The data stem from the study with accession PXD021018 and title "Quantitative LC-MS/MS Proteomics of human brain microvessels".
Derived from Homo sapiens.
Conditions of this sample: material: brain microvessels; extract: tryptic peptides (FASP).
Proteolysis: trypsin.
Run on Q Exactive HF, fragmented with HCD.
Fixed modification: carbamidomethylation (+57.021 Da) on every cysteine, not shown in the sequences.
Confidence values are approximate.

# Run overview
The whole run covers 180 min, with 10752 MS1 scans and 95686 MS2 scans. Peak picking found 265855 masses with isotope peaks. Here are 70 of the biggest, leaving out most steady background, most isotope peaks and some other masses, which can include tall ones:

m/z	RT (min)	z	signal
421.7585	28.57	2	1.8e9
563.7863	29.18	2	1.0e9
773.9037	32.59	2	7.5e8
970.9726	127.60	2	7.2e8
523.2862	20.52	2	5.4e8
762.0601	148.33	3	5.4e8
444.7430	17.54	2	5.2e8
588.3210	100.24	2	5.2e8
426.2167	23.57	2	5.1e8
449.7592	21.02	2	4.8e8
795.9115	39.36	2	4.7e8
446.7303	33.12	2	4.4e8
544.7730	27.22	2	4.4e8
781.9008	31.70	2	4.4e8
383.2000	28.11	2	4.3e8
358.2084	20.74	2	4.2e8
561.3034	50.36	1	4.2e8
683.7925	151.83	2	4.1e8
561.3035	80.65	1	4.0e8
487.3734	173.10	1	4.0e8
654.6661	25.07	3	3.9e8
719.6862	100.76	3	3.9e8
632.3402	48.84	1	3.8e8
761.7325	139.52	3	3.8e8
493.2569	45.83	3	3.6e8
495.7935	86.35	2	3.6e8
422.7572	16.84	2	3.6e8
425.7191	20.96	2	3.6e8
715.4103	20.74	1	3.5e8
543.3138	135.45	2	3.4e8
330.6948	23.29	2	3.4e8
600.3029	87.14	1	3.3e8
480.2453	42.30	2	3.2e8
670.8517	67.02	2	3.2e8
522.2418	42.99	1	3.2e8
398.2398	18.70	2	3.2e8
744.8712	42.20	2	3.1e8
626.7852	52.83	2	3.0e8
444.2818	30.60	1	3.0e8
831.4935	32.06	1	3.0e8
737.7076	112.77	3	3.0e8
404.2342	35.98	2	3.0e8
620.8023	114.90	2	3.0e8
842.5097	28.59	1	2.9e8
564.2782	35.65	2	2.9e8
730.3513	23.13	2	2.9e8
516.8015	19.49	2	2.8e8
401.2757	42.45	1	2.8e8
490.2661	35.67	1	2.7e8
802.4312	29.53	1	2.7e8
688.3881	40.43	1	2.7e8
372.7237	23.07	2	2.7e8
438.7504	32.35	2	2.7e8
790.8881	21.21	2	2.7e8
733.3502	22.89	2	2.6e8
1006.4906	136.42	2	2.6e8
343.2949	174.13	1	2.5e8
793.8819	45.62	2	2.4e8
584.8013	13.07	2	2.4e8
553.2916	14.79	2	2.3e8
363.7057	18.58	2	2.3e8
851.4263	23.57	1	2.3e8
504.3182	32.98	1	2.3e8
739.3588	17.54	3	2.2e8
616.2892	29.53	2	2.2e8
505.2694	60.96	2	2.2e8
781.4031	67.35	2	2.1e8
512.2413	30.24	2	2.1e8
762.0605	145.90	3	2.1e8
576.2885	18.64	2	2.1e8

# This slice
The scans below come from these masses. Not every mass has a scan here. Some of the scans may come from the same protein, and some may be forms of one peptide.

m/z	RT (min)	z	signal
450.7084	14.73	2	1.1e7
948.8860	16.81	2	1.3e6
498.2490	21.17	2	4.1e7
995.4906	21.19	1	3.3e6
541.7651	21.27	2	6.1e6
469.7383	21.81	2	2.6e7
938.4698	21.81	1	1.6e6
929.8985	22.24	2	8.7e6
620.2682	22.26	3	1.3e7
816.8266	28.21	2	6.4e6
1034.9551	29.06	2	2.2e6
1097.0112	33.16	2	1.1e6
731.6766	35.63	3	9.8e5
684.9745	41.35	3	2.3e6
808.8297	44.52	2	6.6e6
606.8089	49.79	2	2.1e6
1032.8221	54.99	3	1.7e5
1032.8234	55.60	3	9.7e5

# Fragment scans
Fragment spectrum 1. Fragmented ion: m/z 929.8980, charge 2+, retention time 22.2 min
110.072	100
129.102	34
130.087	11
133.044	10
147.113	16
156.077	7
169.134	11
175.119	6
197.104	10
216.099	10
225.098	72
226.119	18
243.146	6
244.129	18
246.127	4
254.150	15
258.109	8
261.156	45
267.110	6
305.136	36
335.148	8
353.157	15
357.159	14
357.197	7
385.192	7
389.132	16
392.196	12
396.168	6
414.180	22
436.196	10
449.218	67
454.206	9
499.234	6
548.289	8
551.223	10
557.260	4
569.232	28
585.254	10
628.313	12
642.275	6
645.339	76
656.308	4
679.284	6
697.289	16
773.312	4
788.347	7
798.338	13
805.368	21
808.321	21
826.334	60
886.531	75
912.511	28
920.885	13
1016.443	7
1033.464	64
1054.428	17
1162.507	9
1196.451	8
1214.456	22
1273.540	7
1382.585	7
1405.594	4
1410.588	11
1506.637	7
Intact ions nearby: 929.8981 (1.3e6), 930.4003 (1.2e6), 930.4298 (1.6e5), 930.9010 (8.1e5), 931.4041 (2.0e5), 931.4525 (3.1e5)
Annotated peaks: 147.113 -> y1 +K; 261.156 -> y2 +N; 392.196 -> y3 +M; 449.218 -> y4 +G; 548.289 -> y5 +V; 645.339 -> y6 +P; 805.368 -> y7 +C; 1033.464 -> y9 +PM; 1162.507 -> y10 +E; 1405.594 -> y12 +DQ; 1506.637 -> y13 +T; 225.098 -> b2 +HS; 353.157 -> b3 +Q; 454.206 -> b4 +T; 569.232 -> b5 +D; 697.289 -> b6 +Q; 826.334 -> b7 +E; 1054.428 -> b9 +PM; 1214.456 -> b10 +C; 1410.588 -> b12 +PV; 129.102 -> y1-H2O; 130.087 -> y1-NH3; 243.146 -> y2-H2O; 244.129 -> y2-NH3; 628.313 -> y6-NH3; 788.347 -> y7-NH3; 1016.443 -> y9-NH3; 1273.540 -> y11-NH3; 335.148 -> b3-H2O; 436.196 -> b4-H2O; 551.223 -> b5-H2O; 679.284 -> b6-H2O; 808.321 -> b7-H2O; 1196.451 -> b10-H2O; 197.104 -> a2; 798.338 -> a7; 1382.585 -> a12; 920.885 -> parent-H2O²⁺; 216.099 -> internal-SQ; 254.150 -> internal-PVG; 258.109 -> internal-QE; 357.159 -> internal-CPV; 385.192 -> internal-PVGM; 389.132 -> internal-PMC; 414.180 -> internal-CPVG; 499.234 -> internal-PVGMN; 585.254 -> internal-PMCPV; 642.275 -> internal-PMCPVG; 110.072 -> immonium H; 133.044 -> immonium C(cam)
Top candidate: HSQTDQEPMCPVGMNK - 99%
Protein: Collagen alpha-2(IV) chain (COL4A2, P08572)

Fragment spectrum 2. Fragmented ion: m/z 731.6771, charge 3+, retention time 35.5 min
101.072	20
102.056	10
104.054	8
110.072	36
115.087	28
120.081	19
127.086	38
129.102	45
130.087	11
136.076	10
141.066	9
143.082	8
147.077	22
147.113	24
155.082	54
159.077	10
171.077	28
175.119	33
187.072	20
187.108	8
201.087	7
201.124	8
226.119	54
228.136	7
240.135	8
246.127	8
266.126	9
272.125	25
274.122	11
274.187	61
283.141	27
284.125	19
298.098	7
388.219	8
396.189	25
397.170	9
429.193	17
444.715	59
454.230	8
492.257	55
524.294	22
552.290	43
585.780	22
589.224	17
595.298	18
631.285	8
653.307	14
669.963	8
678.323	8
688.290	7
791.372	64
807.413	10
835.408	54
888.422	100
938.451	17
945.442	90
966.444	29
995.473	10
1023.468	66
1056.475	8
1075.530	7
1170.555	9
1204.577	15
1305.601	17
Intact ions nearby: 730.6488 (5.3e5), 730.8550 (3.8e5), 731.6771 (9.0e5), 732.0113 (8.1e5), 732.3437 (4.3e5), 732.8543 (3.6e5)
Annotated peaks: 175.119 -> y1 +R; 492.257 -> y4 +P(+15.99)GF; 678.323 -> y6 +GE; 791.372 -> y7 +P(+15.99); 396.189 -> y7²⁺; 888.422 -> y8 +P; 444.715 -> y8²⁺; 945.442 -> y9 +G; 1170.555 -> y11 +PQ; 585.780 -> y11²⁺; 552.290 -> b6; 835.408 -> b9 +PGE; 966.444 -> b10 +M; 1023.468 -> b11 +G; 1305.601 -> b14 +PQG; 653.307 -> b14²⁺; 1056.475 -> y10-NH3; 524.294 -> a6; 807.413 -> a9; 938.451 -> a10; 995.473 -> a11; 127.086 -> internal-GP-CO; 143.082 -> internal-P(+15.99)G-CO; 155.082 -> internal-GP; 159.077 -> internal-GE-CO; 171.077 -> internal-P(+15.99)G; 187.072 -> internal-GE; 226.119 -> internal-PQ; 283.141 -> internal-GPQ; 284.125 -> internal-PGE; 397.170 -> internal-PP(+15.99)GE; 101.072 -> immonium Q; 102.056 -> immonium E; 104.054 -> immonium M; 120.081 -> immonium F
Top candidate: RGPP(+15.99)GAPGEMGPQGPP(+15.99)GEP(+15.99)GFR - 35%
Protein: Collagen alpha-2(IV) chain (COL4A2, P08572), if the peptide is right

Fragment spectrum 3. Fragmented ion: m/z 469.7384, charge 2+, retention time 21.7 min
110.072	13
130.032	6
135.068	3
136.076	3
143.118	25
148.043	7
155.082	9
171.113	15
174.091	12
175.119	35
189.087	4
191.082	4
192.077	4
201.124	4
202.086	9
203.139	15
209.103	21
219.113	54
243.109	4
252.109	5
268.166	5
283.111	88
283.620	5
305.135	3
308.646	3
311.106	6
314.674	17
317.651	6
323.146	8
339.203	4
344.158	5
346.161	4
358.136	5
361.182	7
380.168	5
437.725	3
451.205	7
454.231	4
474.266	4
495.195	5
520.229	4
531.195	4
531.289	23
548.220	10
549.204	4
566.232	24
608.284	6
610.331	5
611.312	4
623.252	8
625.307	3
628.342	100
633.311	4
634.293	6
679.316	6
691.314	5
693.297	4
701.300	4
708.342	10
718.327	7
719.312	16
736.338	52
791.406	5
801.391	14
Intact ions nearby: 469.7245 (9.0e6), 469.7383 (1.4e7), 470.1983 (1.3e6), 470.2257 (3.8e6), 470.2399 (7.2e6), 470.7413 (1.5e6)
Annotated peaks: 203.139 -> y2 +LA; 209.103 -> b2 +AH; 323.146 -> b3 +N; 451.205 -> b4 +Q; 566.232 -> b5 +D; 283.620 -> b5²⁺; 679.316 -> b6 +L; 736.338 -> b7 +G; 305.135 -> b3-H2O; 548.220 -> b5-H2O; 549.204 -> b5-NH3; 718.327 -> b7-H2O; 719.312 -> b7-NH3; 708.342 -> a7; 358.136 -> internal-NQD; 380.168 -> internal-HNQ; 495.195 -> internal-HNQD; 110.072 -> immonium H
Top candidate: AHNQDLGLA - 99%
Protein: Collagen alpha-2(IV) chain (COL4A2, P08572) (or a close relative)

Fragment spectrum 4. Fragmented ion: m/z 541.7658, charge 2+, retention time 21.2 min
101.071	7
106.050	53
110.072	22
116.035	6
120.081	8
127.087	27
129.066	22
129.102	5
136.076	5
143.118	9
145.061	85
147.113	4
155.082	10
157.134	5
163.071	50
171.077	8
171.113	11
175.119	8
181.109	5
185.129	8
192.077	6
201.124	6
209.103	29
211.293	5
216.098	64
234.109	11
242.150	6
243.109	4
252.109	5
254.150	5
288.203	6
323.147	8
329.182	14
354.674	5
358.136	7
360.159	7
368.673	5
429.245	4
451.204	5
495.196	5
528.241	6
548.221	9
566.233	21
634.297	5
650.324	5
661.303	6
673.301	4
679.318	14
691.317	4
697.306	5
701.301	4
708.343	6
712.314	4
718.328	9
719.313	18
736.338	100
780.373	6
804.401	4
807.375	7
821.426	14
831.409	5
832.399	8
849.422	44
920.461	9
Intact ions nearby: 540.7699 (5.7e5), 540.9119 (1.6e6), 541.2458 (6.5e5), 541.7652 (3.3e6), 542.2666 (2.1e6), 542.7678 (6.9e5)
Against scan 3, the neutral mass is about 144.05 Da heavier. Recurring here: scan 3's b2, b3, b4, b5, b6 and b7.
Annotated peaks: 106.050 -> y1 +S; 163.071 -> y2 +G; 234.109 -> y3 +A; 209.103 -> b2 +AH; 323.147 -> b3 +N; 451.204 -> b4 +Q; 566.233 -> b5 +D; 679.318 -> b6 +L; 736.338 -> b7 +G; 368.673 -> b7²⁺; 849.422 -> b8 +L; 920.461 -> b9 +A; 145.061 -> y2-H2O; 216.098 -> y3-H2O; 329.182 -> y4-H2O; 548.221 -> b5-H2O; 661.303 -> b6-H2O; 718.328 -> b7-H2O; 719.313 -> b7-NH3; 360.159 -> b7-NH3²⁺; 831.409 -> b8-H2O; 832.399 -> b8-NH3; 181.109 -> a2; 708.343 -> a7; 821.426 -> a8; 129.066 -> internal-AG; 143.118 -> internal-LG-CO; 157.134 -> internal-LA-CO; 171.113 -> internal-LG; 185.129 -> internal-LA; 242.150 -> internal-GLA; 243.109 -> internal-NQ; 252.109 -> internal-HN; 358.136 -> internal-NQD; 495.196 -> internal-HNQD; 101.071 -> immonium Q; 110.072 -> immonium H
Top candidate: AHNQDLGLAGS - 99%
Protein: Collagen alpha-2(IV) chain (COL4A2, P08572) (or a close relative)

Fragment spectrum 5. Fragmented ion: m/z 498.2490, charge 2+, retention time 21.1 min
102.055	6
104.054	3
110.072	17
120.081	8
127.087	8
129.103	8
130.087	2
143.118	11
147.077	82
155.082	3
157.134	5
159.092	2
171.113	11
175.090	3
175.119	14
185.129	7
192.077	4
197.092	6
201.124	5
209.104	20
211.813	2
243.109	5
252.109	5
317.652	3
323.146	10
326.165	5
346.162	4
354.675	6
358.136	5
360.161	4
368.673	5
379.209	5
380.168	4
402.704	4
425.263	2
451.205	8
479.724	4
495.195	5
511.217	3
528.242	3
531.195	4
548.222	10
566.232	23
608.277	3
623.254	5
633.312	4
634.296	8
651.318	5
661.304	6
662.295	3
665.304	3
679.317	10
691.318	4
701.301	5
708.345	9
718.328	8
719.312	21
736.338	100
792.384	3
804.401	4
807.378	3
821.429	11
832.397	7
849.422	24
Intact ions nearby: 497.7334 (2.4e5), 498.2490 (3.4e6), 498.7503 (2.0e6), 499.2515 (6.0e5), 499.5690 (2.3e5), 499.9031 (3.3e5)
Compared with scan 3, this peptide measures about 57.02 Da heavier. Recurring here: scan 3's b2, b3, b4, b5, b6 and b7.
Annotated peaks: 147.077 -> y2 +AG; 209.104 -> b2 +AH; 323.146 -> b3 +N; 451.205 -> b4 +Q; 566.232 -> b5 +D; 679.317 -> b6 +L; 736.338 -> b7 +G; 368.673 -> b7²⁺; 849.422 -> b8 +L; 548.222 -> b5-H2O; 661.304 -> b6-H2O; 662.295 -> b6-NH3; 718.328 -> b7-H2O; 719.312 -> b7-NH3; 360.161 -> b7-NH3²⁺; 832.397 -> b8-NH3; 651.318 -> a6; 708.345 -> a7; 821.429 -> a8; 143.118 -> internal-LG-CO; 157.134 -> internal-LA-CO; 171.113 -> internal-LG; 185.129 -> internal-LA; 243.109 -> internal-NQ; 252.109 -> internal-HN; 358.136 -> internal-NQD; 380.168 -> internal-HNQ; 495.195 -> internal-HNQD; 110.072 -> immonium H
Top candidate: AHNQDLGLAG - 99%
Protein: Collagen alpha-2(IV) chain (COL4A2, P08572) (or a close relative)

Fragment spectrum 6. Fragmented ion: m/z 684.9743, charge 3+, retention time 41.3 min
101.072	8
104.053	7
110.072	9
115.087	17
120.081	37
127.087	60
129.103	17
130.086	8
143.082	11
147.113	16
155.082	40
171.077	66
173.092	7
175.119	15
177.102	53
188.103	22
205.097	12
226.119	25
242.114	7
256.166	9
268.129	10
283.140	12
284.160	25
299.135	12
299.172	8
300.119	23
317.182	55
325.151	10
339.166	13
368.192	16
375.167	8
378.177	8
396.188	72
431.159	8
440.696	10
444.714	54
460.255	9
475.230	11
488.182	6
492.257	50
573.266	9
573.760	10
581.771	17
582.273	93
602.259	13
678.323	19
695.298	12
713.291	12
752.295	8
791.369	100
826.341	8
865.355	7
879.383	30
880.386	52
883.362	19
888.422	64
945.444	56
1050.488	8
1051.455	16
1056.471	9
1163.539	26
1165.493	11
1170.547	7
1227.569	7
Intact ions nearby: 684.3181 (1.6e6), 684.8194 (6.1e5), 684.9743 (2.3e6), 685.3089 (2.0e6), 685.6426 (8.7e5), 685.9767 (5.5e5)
Annotated peaks: 175.119 -> y1 +R; 492.257 -> y4 +P(+15.99)GF; 678.323 -> y6 +GE; 791.369 -> y7 +P(+15.99); 888.422 -> y8 +P; 444.714 -> y8²⁺; 945.444 -> y9 +G; 1170.547 -> y11 +PQ; 1227.569 -> y12 +G; 155.082 -> b2 +GP; 268.129 -> b3 +P(+15.99); 325.151 -> b4 +G; 396.188 -> b5 +A; 695.298 -> b8 +P(+15.99)GE; 826.341 -> b9 +M; 883.362 -> b10 +G; 1165.493 -> b13 +PQG; 475.230 -> y4-NH3; 1056.471 -> y10-NH3; 378.177 -> b5-H2O; 865.355 -> b10-H2O; 127.087 -> a2; 368.192 -> a5; 143.082 -> internal-P(+15.99)G-CO; 171.077 -> internal-P(+15.99)G; 177.102 -> internal-GF-CO; 205.097 -> internal-GF; 226.119 -> internal-PQ; 242.114 -> internal-P(+15.99)GA; 283.140 -> internal-GPQ; 299.135 -> internal-GAP(+15.99)G; 300.119 -> internal-P(+15.99)GE; 339.166 -> internal-PP(+15.99)GA; 431.159 -> internal-P(+15.99)GEM; 488.182 -> internal-P(+15.99)GEMG; 101.072 -> immonium Q; 104.053 -> immonium M; 120.081 -> immonium F
Top candidate: GPP(+15.99)GAP(+15.99)GEMGPQGPP(+15.99)GEP(+15.99)GFR - 70%; alternatively GP(+15.99)PGAP(+15.99)GEMGPQGPP(+15.99)GEP(+15.99)GFR - 5%
The fragments leave the site open.
Protein: Collagen alpha-2(IV) chain (COL4A2, P08572), if the peptide is right

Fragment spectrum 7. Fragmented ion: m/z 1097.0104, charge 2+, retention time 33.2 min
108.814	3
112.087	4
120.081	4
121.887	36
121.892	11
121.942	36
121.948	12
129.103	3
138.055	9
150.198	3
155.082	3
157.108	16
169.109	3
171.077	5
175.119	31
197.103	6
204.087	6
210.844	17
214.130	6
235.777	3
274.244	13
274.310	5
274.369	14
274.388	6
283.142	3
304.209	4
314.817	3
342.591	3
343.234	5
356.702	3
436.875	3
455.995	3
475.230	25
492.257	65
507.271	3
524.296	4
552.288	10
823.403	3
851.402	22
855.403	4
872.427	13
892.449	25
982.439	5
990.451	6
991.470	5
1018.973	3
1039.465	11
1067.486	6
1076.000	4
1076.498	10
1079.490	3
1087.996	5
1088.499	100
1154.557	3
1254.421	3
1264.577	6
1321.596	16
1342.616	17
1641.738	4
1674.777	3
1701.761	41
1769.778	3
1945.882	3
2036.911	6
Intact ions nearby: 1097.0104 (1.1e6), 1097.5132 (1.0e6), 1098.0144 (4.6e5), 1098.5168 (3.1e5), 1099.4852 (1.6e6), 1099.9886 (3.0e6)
Annotated peaks: 175.119 -> y1 +R; 492.257 -> y4 +P(+15.99)GF; 872.427 -> y8; 1154.557 -> y11 +PQG; 1342.616 -> y13 +MG; 1641.738 -> y16 +P(+15.99)GE; 1769.778 -> y18 +GA; 990.451 -> y20²⁺ +PP(+15.99); 2036.911 -> y21 +G; 214.130 -> b2 +RG; 552.288 -> b6; 851.402 -> b9 +P(+15.99)GE; 982.439 -> b10 +M; 1039.465 -> b11 +G; 1264.577 -> b13 +PQ; 1321.596 -> b14 +G; 1701.761 -> b18; 157.108 -> y1-H2O; 475.230 -> y4-NH3; 855.403 -> y8-NH3; 197.103 -> b2-NH3; 524.296 -> a6; 823.403 -> a9; 1087.996 -> parent-H2O²⁺; 1088.499 -> parent-NH3²⁺; 155.082 -> internal-GP; 171.077 -> internal-P(+15.99)G; 283.142 -> internal-GPQ; 112.087 -> immonium R-NH3; 120.081 -> immonium F
Top candidate: RGPP(+15.99)GAP(+15.99)GEMGPQGPPGEP(+15.99)GFR - 70%
Protein: Collagen alpha-2(IV) chain (COL4A2, P08572), if the peptide is right

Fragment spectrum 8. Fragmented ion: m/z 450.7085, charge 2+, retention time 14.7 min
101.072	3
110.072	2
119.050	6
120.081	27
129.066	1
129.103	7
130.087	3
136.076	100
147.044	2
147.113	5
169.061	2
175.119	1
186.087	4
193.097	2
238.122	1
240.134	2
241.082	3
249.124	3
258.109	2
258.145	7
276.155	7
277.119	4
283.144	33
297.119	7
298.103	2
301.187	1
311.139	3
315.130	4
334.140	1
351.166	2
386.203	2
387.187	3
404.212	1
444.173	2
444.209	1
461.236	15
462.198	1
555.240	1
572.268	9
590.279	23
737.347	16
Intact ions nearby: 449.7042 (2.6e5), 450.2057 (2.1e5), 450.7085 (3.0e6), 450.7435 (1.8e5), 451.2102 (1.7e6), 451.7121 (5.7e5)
Annotated peaks: 147.113 -> y1 +K; 276.155 -> y2 +E; 404.212 -> y3 +Q; 461.236 -> y4 +G; 590.279 -> y5 +E; 737.347 -> y6 +F; 311.139 -> b2 +YF; 129.103 -> y1-H2O; 130.087 -> y1-NH3; 258.145 -> y2-H2O; 386.203 -> y3-H2O; 387.187 -> y3-NH3; 444.209 -> y4-NH3; 572.268 -> y5-H2O; 283.144 -> a2; 186.087 -> internal-GQ; 249.124 -> internal-FE-CO; 258.109 -> internal-QE; 277.119 -> internal-FE; 297.119 -> internal-EGQ-H2O; 315.130 -> internal-EGQ; 334.140 -> internal-FEG; 444.173 -> internal-EGQE; 462.198 -> internal-FEGQ; 101.072 -> immonium Q; 120.081 -> immonium F; 136.076 -> immonium Y
Top candidate: YFEGQEK - 99%
Protein: Collagen alpha-2(IV) chain (COL4A2, P08572)

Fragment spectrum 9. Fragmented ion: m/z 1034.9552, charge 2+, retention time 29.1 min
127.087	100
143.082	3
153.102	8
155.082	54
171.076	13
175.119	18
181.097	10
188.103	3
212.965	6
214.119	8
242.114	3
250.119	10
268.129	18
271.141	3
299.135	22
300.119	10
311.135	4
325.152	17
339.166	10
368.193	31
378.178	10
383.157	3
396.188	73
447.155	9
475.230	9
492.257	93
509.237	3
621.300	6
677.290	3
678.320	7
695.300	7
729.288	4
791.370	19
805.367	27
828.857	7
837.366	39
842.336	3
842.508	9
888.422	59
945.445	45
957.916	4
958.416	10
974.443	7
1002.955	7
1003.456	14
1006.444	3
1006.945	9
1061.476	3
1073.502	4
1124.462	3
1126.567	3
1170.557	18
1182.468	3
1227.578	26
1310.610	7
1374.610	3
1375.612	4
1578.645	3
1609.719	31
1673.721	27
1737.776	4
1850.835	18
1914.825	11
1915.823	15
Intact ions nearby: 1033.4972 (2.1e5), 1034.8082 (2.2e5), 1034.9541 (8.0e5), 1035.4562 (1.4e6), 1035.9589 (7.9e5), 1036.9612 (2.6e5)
Annotated peaks: 175.119 -> y1 +R; 492.257 -> y4 +P(+15.99)GF; 621.300 -> y5 +E; 678.320 -> y6 +G; 791.370 -> y7 +P(+15.99); 888.422 -> y8 +P; 945.445 -> y9 +G; 1073.502 -> y10 +Q; 1170.557 -> y11 +P; 1227.578 -> y12 +G; 1374.610 -> y13 +M(+15.99); 1673.721 -> y16 +P(+15.99)GE; 837.366 -> y16²⁺; 1914.825 -> y19 +P(+15.99)GA; 957.916 -> y19²⁺; 1006.444 -> y20²⁺ +P; 155.082 -> b2 +GP; 268.129 -> b3 +P(+15.99); 325.152 -> b4 +G; 396.188 -> b5 +A; 509.237 -> b6 +P(+15.99); 695.300 -> b8 +GE; 842.336 -> b9 +M(+15.99); 1124.462 -> b12 +GPQ; 475.230 -> y4-NH3; 1310.610 -> y13-CH4SO; 1609.719 -> y16-CH4SO; 805.367 -> y16-CH4SO²⁺; 828.857 -> y16-NH3²⁺; 1737.776 -> y18-CH4SO; 1850.835 -> y19-CH4SO; 974.443 -> y20-CH4SO²⁺; 250.119 -> b3-H2O; 378.178 -> b5-H2O; 677.290 -> b8-H2O; 127.087 -> a2; 368.193 -> a5; 1002.955 -> parent-CH4SO²⁺; 143.082 -> internal-P(+15.99)G-CO; 171.076 -> internal-P(+15.99)G; 242.114 -> internal-P(+15.99)GA; 299.135 -> internal-GAP(+15.99)G; 300.119 -> internal-P(+15.99)GE; 339.166 -> internal-PP(+15.99)GA; 447.155 -> internal-P(+15.99)GEM(+15.99); 1003.456 -> parent-CH4SO²⁺ 13C; 1375.612 -> y13 13C; 1915.823 -> y19 13C
Top candidate: GPP(+15.99)GAP(+15.99)GEM(+15.99)GPQGPP(+15.99)GEP(+15.99)GFR - 75%
Protein: Collagen alpha-2(IV) chain (COL4A2, P08572), if the peptide is right

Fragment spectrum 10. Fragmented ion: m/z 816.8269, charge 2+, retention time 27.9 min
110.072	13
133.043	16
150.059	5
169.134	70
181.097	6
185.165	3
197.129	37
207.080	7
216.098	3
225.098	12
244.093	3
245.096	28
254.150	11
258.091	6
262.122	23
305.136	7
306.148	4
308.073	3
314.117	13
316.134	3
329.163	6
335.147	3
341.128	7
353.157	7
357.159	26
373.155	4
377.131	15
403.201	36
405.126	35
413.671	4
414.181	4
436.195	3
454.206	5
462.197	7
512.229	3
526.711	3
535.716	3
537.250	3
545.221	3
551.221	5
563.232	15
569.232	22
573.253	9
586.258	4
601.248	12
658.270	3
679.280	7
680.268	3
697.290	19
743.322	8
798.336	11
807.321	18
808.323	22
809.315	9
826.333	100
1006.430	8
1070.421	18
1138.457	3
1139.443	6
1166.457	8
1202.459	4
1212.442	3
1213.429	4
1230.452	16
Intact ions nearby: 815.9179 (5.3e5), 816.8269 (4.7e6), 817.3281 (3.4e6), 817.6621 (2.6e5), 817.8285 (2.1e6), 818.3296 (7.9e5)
Against scan 1, the neutral mass is about 226.14 Da lighter. Shared peaks include scan 1's b2, b3, b4, b5, b6 and b7. Shifted by that mass: scan 1's y9 to 807.321 (y7 here).
Annotated peaks: 150.059 -> y1 +M; 207.080 -> y2 +G; 306.148 -> y3 +V; 403.201 -> y4 +P; 563.232 -> y5 +C; 807.321 -> y7 +PM(+15.99); 225.098 -> b2 +HS; 353.157 -> b3 +Q; 454.206 -> b4 +T; 569.232 -> b5 +D; 697.290 -> b6 +Q; 826.333 -> b7 +E; 413.671 -> b7²⁺; 462.197 -> b8²⁺ +P; 1070.421 -> b9 +M(+15.99); 535.716 -> b9²⁺; 1230.452 -> b10 +C; 743.322 -> y7-CH4SO; 335.147 -> b3-H2O; 436.195 -> b4-H2O; 551.221 -> b5-H2O; 679.280 -> b6-H2O; 680.268 -> b6-NH3; 1006.430 -> b9-CH4SO; 526.711 -> b9-H2O²⁺; 1166.457 -> b10-CH4SO; 1212.442 -> b10-H2O; 1213.429 -> b10-NH3; 798.336 -> a7; 1202.459 -> a10; 169.134 -> internal-PV-CO; 197.129 -> internal-PV; 216.098 -> internal-SQ; 244.093 -> internal-DQ; 245.096 -> internal-PM(+15.99); 254.150 -> internal-PVG; 258.091 -> internal-CP; 308.073 -> internal-M(+15.99)C; 357.159 -> internal-CPV; 405.126 -> internal-PM(+15.99)C; 414.181 -> internal-CPVG; 601.248 -> internal-PM(+15.99)CPV; 658.270 -> internal-PM(+15.99)CPVG; 110.072 -> immonium H; 133.043 -> immonium C(cam)
Top candidate: HSQTDQEPM(+15.99)CPVGM - 85%; alternatively HSQTDQEP(+15.99)MCPVGM - 15%
The fragments leave the site open.
Protein: Collagen alpha-2(IV) chain (COL4A2, P08572)

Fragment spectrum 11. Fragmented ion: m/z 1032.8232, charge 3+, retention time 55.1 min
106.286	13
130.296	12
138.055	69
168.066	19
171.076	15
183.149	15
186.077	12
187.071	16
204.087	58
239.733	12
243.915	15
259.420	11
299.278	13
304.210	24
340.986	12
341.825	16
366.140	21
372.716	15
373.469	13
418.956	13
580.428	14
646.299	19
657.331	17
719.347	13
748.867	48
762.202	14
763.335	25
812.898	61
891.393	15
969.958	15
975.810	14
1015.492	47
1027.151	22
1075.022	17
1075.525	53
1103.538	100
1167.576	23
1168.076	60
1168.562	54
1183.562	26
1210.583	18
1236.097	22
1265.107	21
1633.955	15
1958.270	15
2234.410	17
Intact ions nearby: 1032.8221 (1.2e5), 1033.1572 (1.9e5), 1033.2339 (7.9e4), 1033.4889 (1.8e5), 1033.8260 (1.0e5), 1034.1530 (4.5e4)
Annotated peaks: 646.299 -> y6; 748.867 -> y15²⁺; 812.898 -> y17²⁺ +GA; 969.958 -> y20²⁺ +GQE; 1075.022 -> y22²⁺ +PI; 1103.538 -> y23²⁺ +G; 1167.576 -> y24²⁺ +Q; 1236.097 -> y25²⁺ +H; 763.335 -> b8; 891.393 -> b9 +Q; 1027.151 -> parent-NH3³⁺; 1168.076 -> y24²⁺ 13C
Top candidate: GDEGPIGHQGPIGQEGAP(+15.99)GRPGSP(+15.99)GLP(+15.99)GMP(+15.99)GR - 10%; alternatively GDEGPIGHQGPIGQEGAPGRP(+15.99)GSP(+15.99)GLP(+15.99)GMP(+15.99)GR - 10%; alternatively GDEGPIGHQGPIGQEGAP(+15.99)GRP(+15.99)GSPGLP(+15.99)GMP(+15.99)GR - 10%
The fragments leave the site open.
Protein: Collagen alpha-2(IV) chain (COL4A2, P08572), if the peptide is right

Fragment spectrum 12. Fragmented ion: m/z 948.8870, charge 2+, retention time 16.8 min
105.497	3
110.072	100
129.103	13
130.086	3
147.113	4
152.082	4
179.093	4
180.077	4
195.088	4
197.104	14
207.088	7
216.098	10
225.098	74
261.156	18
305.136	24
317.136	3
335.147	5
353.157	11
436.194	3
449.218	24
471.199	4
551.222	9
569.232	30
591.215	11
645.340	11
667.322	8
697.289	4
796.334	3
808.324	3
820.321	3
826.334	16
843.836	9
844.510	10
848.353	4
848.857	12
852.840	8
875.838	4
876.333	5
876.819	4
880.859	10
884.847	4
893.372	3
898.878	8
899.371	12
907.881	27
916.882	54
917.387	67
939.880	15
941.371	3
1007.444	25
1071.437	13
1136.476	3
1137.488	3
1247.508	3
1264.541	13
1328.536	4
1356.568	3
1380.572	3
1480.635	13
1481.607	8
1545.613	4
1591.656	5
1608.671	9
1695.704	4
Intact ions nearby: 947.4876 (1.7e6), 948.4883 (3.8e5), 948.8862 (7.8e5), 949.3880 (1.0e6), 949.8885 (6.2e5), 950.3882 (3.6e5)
Annotated peaks: no ion series assigned
Top candidate: no confident match

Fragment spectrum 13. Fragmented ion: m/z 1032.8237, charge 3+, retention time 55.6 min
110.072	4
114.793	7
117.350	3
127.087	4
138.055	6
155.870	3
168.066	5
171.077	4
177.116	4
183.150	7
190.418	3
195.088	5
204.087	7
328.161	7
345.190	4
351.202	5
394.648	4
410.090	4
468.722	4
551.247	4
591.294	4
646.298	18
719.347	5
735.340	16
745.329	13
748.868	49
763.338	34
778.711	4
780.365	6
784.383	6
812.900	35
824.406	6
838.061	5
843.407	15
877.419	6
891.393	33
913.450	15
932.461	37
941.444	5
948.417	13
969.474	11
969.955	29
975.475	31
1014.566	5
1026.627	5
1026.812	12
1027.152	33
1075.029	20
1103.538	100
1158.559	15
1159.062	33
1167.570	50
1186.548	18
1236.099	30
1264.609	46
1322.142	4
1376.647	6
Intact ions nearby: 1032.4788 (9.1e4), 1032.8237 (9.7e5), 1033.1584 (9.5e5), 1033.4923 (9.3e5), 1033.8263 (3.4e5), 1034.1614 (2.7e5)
Annotated peaks: 345.190 -> y3 +P(+15.99)GR; 646.298 -> y6 +P(+15.99)GM; 913.450 -> y9 +PGL; 748.868 -> y15²⁺; 784.383 -> y16²⁺ +A; 812.900 -> y17²⁺ +G; 877.419 -> y18²⁺ +E; 941.444 -> y19²⁺ +Q; 969.955 -> y20²⁺ +G; 1075.029 -> y22²⁺ +PI; 1103.538 -> y23²⁺ +G; 1167.570 -> y24²⁺ +Q; 1236.099 -> y25²⁺ +H; 1264.609 -> y26²⁺ +G; 932.461 -> y29³⁺ +GPI; 975.475 -> y30³⁺ +E; 763.338 -> b8; 891.393 -> b9 +Q; 948.417 -> b10 +G; 1158.559 -> b12 +PI; 1376.647 -> b29²⁺; 328.161 -> y3-NH3; 1159.062 -> y24-NH3²⁺; 551.247 -> b6-H2O; 745.329 -> b8-H2O; 735.340 -> a8; 1026.812 -> parent-H2O³⁺; 1027.152 -> parent-NH3³⁺; 171.077 -> internal-P(+15.99)G; 195.088 -> internal-GH; 110.072 -> immonium H
Top candidate: GDEGPIGHQGPIGQEGAP(+15.99)GRP(+15.99)GSPGLP(+15.99)GMP(+15.99)GR - 20%; alternatively GDEGPIGHQGPIGQEGAPGRP(+15.99)GSP(+15.99)GLP(+15.99)GMP(+15.99)GR - 15%
The fragments leave the site open.
Protein: Collagen alpha-2(IV) chain (COL4A2, P08572), if the peptide is right

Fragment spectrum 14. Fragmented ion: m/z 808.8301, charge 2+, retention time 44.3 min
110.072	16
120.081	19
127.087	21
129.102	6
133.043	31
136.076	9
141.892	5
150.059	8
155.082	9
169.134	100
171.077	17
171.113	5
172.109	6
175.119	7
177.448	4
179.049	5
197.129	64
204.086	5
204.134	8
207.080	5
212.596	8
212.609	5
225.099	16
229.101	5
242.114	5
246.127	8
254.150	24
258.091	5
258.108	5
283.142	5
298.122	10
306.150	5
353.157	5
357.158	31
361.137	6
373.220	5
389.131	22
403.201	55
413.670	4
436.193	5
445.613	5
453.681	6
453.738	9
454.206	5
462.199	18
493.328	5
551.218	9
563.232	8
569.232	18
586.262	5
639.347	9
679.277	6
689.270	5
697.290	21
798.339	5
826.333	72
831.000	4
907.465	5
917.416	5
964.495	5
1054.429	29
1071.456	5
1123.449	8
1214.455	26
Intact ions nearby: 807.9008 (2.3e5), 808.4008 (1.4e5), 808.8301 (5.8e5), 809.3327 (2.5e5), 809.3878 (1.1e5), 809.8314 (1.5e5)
Against scan 10, this peptide measures about 15.99 Da lighter. Shared peaks include that scan's b7, b7²⁺, b8²⁺, y1, y2, y3, y4 and y5. Shifted by that mass: scan 10's b9 to 1054.429, b10 to 1214.455.
Annotated peaks: 150.059 -> y1 +M; 207.080 -> y2 +G; 306.150 -> y3 +V; 403.201 -> y4 +P; 563.232 -> y5 +C; 225.099 -> b2 +HS; 353.157 -> b3 +Q; 454.206 -> b4 +T; 569.232 -> b5 +D; 697.290 -> b6 +Q; 826.333 -> b7 +E; 413.670 -> b7²⁺; 462.199 -> b8²⁺ +P; 1054.429 -> b9 +M; 1214.455 -> b10 +C; 436.193 -> b4-H2O; 551.218 -> b5-H2O; 679.277 -> b6-H2O; 453.681 -> b8-NH3²⁺; 798.339 -> a7; 254.150 -> internal-PVG; 357.158 -> internal-CPV; 389.131 -> internal-PMC; 110.072 -> immonium H; 133.043 -> immonium C(cam)
Top candidate: HSQTDQEPMCPVGM - 99%
Protein: Collagen alpha-2(IV) chain (COL4A2, P08572)

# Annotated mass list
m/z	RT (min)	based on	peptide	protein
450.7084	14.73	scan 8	YFEGQEK	COL4A2
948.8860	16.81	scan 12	unassigned	-
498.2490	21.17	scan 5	AHNQDLGLAG	COL4A2 (or a close relative)
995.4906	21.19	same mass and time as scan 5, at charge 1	AHNQDLGLAG	COL4A2 (or a close relative)
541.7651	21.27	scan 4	AHNQDLGLAGS	COL4A2 (or a close relative)
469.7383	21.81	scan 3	AHNQDLGLA	COL4A2 (or a close relative)
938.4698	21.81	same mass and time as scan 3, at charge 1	AHNQDLGLA	COL4A2 (or a close relative)
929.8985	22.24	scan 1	HSQTDQEPMCPVGMNK	COL4A2
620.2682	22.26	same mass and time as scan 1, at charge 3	HSQTDQEPMCPVGMNK	COL4A2
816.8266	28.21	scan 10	HSQTDQEPM(+15.99)CPVGM (site uncertain)	COL4A2
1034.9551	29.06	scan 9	GPP(+15.99)GAP(+15.99)GEM(+15.99)GPQGPP(+15.99)GEP(+15.99)GFR (uncertain)	COL4A2, if the peptide is right
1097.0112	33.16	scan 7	RGPP(+15.99)GAP(+15.99)GEMGPQGPPGEP(+15.99)GFR (uncertain)	COL4A2, if the peptide is right
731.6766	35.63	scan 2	RGPP(+15.99)GAPGEMGPQGPP(+15.99)GEP(+15.99)GFR (only a guess)	COL4A2, if the peptide is right
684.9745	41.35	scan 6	GPP(+15.99)GAP(+15.99)GEMGPQGPP(+15.99)GEP(+15.99)GFR (uncertain)	COL4A2, if the peptide is right
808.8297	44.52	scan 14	HSQTDQEPMCPVGM	COL4A2
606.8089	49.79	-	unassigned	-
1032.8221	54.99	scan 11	GDEGPIGHQGPIGQEGAP(+15.99)GRPGSP(+15.99)GLP(+15.99)GMP(+15.99)GR (only a guess)	COL4A2, if the peptide is right
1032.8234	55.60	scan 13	GDEGPIGHQGPIGQEGAP(+15.99)GRP(+15.99)GSPGLP(+15.99)GMP(+15.99)GR (only a guess)	COL4A2, if the peptide is right

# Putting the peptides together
- Scans 1, 3, 4, 5, 8, 10 and 14: 6 peptides of Collagen alpha-2(IV) chain (COL4A2, P08572). These scans cover residues 1495-1510 and 1519-1536 of its 1712 residues. 3 of the peptides could also come from a close relative. Scans 2, 6, 7, 9, 11 and 13 may belong here too.